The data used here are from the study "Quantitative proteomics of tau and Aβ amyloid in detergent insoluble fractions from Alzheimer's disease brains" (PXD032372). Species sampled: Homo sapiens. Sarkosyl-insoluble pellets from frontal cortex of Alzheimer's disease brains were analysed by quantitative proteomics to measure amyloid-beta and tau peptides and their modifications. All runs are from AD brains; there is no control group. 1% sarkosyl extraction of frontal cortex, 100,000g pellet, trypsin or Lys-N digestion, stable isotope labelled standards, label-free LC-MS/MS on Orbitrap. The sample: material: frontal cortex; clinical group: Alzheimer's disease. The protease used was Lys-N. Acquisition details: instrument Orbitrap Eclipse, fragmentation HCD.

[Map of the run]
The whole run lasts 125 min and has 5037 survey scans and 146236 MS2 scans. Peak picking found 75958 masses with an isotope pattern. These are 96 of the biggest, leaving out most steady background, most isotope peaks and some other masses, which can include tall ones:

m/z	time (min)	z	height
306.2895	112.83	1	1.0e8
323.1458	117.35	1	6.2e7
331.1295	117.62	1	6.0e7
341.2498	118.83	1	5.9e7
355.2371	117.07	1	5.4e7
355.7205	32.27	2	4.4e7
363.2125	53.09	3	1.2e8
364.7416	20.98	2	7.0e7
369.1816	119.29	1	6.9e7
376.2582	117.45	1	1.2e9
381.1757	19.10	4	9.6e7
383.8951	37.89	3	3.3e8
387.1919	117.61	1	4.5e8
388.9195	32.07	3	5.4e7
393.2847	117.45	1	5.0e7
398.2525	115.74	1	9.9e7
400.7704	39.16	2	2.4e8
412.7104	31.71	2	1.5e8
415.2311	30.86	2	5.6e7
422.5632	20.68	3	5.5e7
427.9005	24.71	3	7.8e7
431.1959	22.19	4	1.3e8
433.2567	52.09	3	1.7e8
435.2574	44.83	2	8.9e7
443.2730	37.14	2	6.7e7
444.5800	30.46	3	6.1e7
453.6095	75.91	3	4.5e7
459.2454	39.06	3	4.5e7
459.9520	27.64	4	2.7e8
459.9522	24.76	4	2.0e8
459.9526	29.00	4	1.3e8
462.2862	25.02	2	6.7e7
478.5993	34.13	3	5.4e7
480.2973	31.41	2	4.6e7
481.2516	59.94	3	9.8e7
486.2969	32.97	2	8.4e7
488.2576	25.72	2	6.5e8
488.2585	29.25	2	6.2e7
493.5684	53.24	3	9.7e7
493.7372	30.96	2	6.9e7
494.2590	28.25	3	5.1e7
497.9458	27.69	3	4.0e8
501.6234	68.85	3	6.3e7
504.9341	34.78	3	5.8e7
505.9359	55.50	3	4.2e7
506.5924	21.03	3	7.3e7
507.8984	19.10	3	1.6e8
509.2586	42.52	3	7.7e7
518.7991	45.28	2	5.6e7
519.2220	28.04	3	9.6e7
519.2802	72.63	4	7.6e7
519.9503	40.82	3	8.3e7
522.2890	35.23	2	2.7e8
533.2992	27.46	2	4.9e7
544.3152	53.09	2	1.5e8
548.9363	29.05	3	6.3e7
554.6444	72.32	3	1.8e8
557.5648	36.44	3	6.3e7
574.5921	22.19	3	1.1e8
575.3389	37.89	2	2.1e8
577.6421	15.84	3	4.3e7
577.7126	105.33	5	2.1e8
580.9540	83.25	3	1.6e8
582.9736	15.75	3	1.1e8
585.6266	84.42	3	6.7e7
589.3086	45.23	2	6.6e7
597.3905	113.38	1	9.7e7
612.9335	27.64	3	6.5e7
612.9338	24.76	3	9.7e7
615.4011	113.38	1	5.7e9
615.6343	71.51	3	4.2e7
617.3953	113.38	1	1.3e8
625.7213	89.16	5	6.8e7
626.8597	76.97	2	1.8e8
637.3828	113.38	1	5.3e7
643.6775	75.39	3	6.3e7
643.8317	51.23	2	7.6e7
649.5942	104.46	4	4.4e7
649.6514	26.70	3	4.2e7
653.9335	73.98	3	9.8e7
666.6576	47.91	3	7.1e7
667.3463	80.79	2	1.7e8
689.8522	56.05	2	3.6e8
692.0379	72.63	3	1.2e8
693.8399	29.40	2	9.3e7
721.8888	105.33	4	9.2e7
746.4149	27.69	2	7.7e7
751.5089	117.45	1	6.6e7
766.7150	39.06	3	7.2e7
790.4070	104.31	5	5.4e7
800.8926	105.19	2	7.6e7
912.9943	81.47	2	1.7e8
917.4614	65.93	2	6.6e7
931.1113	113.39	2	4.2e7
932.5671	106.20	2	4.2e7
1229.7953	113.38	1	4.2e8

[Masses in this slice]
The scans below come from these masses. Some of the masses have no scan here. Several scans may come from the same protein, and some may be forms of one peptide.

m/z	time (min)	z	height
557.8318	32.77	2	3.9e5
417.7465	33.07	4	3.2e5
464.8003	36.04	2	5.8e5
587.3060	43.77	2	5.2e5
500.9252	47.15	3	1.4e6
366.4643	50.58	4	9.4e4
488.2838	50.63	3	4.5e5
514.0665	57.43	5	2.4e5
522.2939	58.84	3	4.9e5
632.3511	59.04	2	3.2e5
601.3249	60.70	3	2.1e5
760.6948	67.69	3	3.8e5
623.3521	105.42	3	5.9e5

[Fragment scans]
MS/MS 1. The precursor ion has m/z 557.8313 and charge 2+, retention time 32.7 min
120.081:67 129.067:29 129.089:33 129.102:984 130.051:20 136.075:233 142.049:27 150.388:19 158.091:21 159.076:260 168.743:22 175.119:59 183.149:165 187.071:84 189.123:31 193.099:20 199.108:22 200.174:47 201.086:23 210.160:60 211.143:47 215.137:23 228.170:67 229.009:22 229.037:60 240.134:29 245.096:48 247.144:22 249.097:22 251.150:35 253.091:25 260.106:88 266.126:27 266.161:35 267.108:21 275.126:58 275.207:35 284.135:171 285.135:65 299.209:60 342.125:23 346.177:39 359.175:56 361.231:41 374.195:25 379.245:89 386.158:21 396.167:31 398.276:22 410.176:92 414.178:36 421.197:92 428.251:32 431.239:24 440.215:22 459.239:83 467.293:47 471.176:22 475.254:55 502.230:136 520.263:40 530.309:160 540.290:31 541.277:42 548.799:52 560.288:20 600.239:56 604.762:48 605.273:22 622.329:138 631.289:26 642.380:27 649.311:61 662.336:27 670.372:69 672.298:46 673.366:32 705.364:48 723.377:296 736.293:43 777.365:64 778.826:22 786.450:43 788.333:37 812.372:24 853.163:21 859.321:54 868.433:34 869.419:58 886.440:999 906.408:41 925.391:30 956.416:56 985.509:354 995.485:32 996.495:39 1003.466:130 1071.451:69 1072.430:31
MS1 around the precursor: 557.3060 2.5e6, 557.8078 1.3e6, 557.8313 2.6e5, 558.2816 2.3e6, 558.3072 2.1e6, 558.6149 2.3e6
Assigned peaks: 431.239 y4 | 560.288 y5 | 673.366 y6 | 786.450 y7 | 228.170 b2 | 210.160 b2-H2O | 211.143 b2-NH3 | 200.174 a2
Plausible peptides:
1. KVTLLEANRA	80%
2. something else	20%
Probable co-eluting peptide: KEGLELPEDEEEKK [z=3] - 275.207 y2 | 428.251 b4 | 662.336 y5 | 777.365 y6 | 906.408 y7 | 1003.466 y8

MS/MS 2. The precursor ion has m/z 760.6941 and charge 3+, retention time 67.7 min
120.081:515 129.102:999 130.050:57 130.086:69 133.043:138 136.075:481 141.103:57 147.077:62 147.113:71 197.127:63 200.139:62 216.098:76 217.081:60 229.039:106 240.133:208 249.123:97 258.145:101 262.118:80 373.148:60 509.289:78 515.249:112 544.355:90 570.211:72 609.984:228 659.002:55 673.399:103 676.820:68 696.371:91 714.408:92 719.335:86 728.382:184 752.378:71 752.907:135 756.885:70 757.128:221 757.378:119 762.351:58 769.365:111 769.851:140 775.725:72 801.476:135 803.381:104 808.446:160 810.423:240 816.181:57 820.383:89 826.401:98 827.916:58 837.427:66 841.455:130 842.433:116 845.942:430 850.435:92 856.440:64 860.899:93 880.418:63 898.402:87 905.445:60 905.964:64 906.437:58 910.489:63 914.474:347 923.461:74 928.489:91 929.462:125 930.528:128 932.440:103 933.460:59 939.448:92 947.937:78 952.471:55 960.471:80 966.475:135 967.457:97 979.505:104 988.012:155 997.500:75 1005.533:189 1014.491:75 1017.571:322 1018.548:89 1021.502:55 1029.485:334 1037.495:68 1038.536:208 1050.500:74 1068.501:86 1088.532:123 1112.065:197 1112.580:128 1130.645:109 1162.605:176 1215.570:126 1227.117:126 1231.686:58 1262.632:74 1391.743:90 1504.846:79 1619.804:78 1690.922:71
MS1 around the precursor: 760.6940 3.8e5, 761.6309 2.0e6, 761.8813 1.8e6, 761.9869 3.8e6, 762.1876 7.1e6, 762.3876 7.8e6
Assigned peaks: 803.381 y7 | 932.440 y8 | 1029.485 y9 | 515.249 y9^2 | 258.145 b2 | 728.382 b6 | 841.455 b7 | 928.489 b8 | 1088.532 b9 | 240.133 b2-H2O | 910.489 b8-H2O | 133.043 imm(C(cam)) | 136.075 imm(Y)
Plausible peptides:
1. KEVLEEISC[+57.0215]YPENNDAKEL	90%
Probable co-eluting peptide: KEFNAETFTFHADIC[+57.0215]TLSEKERQIK [z=4] - 147.113 y1 | 544.355 y4 | 673.399 y5 | 719.335 b6 | 820.383 b7 | 967.457 b8 | 1017.571 y8 | 1068.501 b9 | 1215.570 b10

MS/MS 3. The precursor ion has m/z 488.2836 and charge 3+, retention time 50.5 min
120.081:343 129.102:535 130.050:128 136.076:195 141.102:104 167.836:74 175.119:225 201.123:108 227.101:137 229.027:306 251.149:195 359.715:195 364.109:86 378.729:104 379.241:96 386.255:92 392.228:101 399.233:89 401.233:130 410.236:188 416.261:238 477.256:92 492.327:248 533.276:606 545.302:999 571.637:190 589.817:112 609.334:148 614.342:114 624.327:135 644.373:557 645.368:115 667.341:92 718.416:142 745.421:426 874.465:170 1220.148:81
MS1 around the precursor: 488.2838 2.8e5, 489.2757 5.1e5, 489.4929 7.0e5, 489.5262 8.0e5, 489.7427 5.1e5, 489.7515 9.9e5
Assigned peaks: 175.119 y1 | 416.261 y3 | 545.302 y4 | 644.373 y5 | 745.421 y6 | 874.465 y7 | 379.241 b3 | 492.327 b4 | 718.416 b6 | 359.715 b6^2 | 410.236 b7^2 | 399.233 y3-NH3 | 477.256 y8-H2O^2 | 401.233 b7-H2O^2 | 201.123 internal-TV | 227.101 internal-PE | 251.149 internal-IH
Plausible peptides:
1. KIHLPETVEQLR	99%

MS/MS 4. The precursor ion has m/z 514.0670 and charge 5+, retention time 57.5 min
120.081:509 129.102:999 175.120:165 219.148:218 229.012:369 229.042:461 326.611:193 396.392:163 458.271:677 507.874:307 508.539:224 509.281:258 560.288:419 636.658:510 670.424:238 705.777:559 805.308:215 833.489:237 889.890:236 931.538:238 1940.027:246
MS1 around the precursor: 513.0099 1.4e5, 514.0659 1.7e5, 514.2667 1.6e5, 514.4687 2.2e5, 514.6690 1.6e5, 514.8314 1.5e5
Assigned peaks: no ion series assigned
Plausible peptides: unidentified

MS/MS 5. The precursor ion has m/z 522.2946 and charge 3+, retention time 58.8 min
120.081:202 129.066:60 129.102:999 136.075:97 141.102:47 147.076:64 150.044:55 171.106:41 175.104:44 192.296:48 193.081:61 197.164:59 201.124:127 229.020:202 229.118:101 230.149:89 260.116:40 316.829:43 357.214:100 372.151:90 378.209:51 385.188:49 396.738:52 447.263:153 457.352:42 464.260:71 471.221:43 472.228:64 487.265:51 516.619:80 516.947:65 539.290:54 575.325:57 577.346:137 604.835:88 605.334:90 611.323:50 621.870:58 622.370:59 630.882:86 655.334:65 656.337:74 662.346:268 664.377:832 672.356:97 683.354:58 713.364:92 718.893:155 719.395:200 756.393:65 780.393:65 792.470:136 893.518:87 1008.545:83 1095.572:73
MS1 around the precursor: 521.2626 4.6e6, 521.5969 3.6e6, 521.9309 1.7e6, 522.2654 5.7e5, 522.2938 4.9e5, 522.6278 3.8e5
Assigned peaks: 464.260 y4 | 577.346 y5 | 664.377 y6 | 792.470 y7 | 396.738 y7^2 | 893.518 y8 | 447.263 y8^2 | 1008.545 y9 | 1095.572 y10 | 604.835 y11^2 | 662.346 y12^2 | 718.893 y13^2 | 357.214 b3 | 672.356 b6 | 539.290 y10-H2O^2 | 655.334 b6-NH3 | 516.619 precursor-NH3^3 | 201.124 internal-LS | 229.118 internal-LD | 230.149 internal-TK | 120.081 imm(F) | 605.334 y11^2+i | 719.395 y13^2+i
Plausible peptides:
1. KLDLSDTKSIRAFA	99%

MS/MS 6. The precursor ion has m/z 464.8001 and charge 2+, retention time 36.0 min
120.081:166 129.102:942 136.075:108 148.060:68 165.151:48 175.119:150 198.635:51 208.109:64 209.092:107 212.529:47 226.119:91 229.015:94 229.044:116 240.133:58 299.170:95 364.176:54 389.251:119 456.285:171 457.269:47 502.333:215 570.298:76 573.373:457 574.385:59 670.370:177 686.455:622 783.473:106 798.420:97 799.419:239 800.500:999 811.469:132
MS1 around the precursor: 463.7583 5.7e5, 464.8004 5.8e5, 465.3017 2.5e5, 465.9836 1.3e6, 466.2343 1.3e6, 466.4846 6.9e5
Assigned peaks: 175.119 y1 | 389.251 y3 | 502.333 y4 | 573.373 y5 | 686.455 y6 | 800.500 y7 | 783.473 y7-NH3 | 226.119 b2-NH3 | 456.285 precursor-NH3^2 | 299.170 internal-NLA
Plausible peptides:
1. KNLAITLR	99%

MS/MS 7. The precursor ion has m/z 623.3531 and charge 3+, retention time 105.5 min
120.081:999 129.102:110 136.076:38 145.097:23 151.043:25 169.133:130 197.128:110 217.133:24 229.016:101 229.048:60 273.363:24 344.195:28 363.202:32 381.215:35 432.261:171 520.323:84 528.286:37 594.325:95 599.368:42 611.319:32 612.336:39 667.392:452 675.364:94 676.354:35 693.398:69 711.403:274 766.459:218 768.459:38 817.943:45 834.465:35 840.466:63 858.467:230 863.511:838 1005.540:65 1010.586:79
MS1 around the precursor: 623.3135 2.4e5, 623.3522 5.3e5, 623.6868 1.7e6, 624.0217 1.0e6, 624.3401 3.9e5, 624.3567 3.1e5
Assigned peaks: 520.323 y4 | 667.392 y5 | 766.459 y6 | 863.511 y7 | 432.261 y7^2 | 1010.586 y8 | 612.336 b6 | 711.403 b7 | 858.467 b8 | 1005.540 b9 | 594.325 b6-H2O | 693.398 b7-H2O | 840.466 b8-H2O | 169.133 internal-PV-CO | 197.128 internal-PV | 344.195 internal-FPV | 381.215 internal-PPSV | 599.368 internal-PVFVR | 120.081 imm(F)
Plausible peptides:
1. KTTPPSVFFPVFVRFV	90%

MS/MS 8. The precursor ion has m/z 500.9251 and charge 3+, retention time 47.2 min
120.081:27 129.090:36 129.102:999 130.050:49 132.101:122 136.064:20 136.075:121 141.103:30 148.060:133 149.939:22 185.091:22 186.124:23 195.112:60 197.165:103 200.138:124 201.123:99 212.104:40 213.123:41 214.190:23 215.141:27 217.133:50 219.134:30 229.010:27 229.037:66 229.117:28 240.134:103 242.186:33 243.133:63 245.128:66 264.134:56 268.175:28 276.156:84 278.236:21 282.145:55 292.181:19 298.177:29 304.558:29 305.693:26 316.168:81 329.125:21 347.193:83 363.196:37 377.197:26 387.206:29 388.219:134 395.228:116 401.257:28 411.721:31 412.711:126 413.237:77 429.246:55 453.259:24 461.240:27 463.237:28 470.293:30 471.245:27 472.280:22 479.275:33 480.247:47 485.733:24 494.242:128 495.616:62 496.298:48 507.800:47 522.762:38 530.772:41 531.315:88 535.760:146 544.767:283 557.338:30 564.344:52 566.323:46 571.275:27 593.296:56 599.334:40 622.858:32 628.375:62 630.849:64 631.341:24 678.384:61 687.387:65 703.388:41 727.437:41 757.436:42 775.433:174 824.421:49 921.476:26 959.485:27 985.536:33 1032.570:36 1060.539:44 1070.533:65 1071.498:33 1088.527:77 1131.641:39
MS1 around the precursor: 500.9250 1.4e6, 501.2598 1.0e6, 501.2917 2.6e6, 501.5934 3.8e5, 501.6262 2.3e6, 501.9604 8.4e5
Assigned peaks: 132.101 y1 | 219.134 y2 | 413.237 y4 | 496.298 b4 | 377.197 b6^2 | 824.421 b7 | 412.711 b7^2 | 494.242 b8^2 | 1088.527 b9 | 544.767 b9^2 | 593.296 b10^2 | 201.123 y2-H2O | 298.177 y3-H2O | 395.228 y4-H2O | 268.175 b2-NH3 | 479.275 b4-NH3 | 485.733 b8-NH3^2 | 1070.533 b9-H2O | 1071.498 b9-NH3 | 535.760 b9-H2O^2 | 1060.539 a9 | 264.134 internal-PPS-H2O | 282.145 internal-PPS | 329.125 internal-PC[+57.0215]A | 136.075 imm(Y)
Plausible peptides:
1. KRPNPC[+57.0215]AYTPPSL	99%
Probable co-eluting peptide: KIEVEKPFAIAKE [z=3] - 148.060 y1 | 242.186 b2 | 276.156 y2 | 347.193 y3 | 470.293 b4 | 531.315 y5 | 599.334 b5 | 678.384 y6 | 727.437 b6 | 775.433 y7 | 1032.570 y9 | 1131.641 y10

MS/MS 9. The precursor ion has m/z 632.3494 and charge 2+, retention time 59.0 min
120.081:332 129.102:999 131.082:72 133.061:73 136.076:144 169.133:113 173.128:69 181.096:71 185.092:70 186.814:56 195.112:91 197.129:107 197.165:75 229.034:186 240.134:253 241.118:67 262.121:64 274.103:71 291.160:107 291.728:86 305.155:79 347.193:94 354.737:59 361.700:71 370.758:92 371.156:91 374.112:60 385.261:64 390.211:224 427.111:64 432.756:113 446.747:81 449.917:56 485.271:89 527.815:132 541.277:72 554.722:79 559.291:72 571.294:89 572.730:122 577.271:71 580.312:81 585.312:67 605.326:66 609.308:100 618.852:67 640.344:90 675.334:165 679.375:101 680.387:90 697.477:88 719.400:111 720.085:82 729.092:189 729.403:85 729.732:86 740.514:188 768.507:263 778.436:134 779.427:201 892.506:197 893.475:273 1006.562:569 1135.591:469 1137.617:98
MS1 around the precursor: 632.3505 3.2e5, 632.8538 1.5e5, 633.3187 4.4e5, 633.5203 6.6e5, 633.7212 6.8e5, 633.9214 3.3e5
Assigned peaks: 580.312 y4 | 679.375 y5 | 778.436 y6 | 893.475 y7 | 1006.562 y8 | 1135.591 y9 | 485.271 b8^2 | 559.291 y9-H2O^2 | 240.134 b2-H2O | 241.118 b2-NH3 | 136.076 imm(Y)
Plausible peptides:
1. KELDVVREIY	99%

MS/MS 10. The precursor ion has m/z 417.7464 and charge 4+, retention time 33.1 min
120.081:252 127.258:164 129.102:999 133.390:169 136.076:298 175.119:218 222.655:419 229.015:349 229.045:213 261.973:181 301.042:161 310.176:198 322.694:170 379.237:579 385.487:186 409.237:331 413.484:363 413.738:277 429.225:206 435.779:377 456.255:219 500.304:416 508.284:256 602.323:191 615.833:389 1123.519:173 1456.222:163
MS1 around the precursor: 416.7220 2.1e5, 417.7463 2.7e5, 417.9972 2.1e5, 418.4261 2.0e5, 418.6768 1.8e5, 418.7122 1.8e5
Assigned peaks: 175.119 y1 | 222.655 y3^2 | 322.694 y5^2 | 379.237 y6^2 | 435.779 y7^2 | 500.304 y8^2 | 456.255 b7^2
Plausible peptides:
1. KRQQQELIAELRR	99%

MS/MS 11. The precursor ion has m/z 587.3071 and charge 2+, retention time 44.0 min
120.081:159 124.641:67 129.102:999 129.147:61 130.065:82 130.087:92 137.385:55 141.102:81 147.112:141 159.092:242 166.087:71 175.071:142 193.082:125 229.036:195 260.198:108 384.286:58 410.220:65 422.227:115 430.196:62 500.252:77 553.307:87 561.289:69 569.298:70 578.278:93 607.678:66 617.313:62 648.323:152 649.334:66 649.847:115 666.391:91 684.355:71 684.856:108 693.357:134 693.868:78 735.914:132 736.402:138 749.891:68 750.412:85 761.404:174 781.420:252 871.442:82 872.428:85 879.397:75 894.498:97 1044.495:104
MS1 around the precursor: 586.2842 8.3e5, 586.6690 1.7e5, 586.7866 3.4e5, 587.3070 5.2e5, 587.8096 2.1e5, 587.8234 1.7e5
Assigned peaks: 193.082 y2 | 553.307 b6 | 666.391 b7 | 781.420 b8 | 894.498 b9 | 175.071 y2-H2O
Plausible peptides:
1. KAQGPAIDLSSS	90%

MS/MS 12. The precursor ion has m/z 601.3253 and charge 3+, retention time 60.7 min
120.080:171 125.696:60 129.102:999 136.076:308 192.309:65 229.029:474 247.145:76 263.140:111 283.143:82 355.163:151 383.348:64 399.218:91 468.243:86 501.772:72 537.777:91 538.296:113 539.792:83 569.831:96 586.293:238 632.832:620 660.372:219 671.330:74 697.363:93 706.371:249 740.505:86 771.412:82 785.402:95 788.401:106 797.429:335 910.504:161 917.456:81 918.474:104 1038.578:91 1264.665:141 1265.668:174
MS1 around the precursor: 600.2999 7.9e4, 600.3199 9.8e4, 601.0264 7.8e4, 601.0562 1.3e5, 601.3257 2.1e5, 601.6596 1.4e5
Assigned peaks: 660.372 y6 | 797.429 y7 | 399.218 y7^2 | 910.504 y8 | 1038.578 y9 | 1264.665 y11 | 632.832 y11^2 | 706.371 y12^2 | 538.296 b4 | 697.363 y12-H2O^2 | 263.140 internal-VY | 355.163 internal-PEQ | 468.243 internal-PEQI | 120.080 imm(F) | 136.076 imm(Y) | 1265.668 y11+i
Plausible peptides:
1. KVYFPEQIHDVVRAT	90%

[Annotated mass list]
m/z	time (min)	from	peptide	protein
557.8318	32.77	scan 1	KVTLLEANRA (uncertain)	FMNL2 (or a close relative), if the peptide is right
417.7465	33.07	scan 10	KRQQQELIAELRR	FMNL2
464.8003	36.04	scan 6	KNLAITLR	FMNL2 (or a close relative)
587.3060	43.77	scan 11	KAQGPAIDLSSS	FMNL2
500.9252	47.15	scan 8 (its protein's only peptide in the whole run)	KRPNPC[+57.0215]AYTPPSL	PPP1R1B (rests on one peptide)
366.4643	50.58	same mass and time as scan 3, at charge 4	KIHLPETVEQLR	CASK
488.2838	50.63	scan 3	KIHLPETVEQLR	CASK
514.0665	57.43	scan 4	unknown	-
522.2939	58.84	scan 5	KLDLSDTKSIRAFA	RDH11 (or a close relative)
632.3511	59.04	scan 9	KELDVVREIY	FMNL2
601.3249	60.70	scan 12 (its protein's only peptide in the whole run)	KVYFPEQIHDVVRAT	NCEH1 (rests on one peptide)
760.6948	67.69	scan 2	KEVLEEISC[+57.0215]YPENNDAKEL	CASK
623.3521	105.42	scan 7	KTTPPSVFFPVFVRFV	FMNL2

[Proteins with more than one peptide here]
- Scans 2 and 3: 2 peptides of Peripheral plasma membrane protein CASK (CASK, O14936). These scans cover residues 285-296 and 410-428 of its 926 residues.
- Scans 6, 7, 9, 10 and 11: 5 peptides of Formin-like protein 2 (FMNL2, Q96PY5). These scans cover residues 432-441, 668-679, 700-707, 963-978 and 1022-1034 of its 1086 residues. 1 of the peptides could also come from a close relative. Scan 1 may belong here too.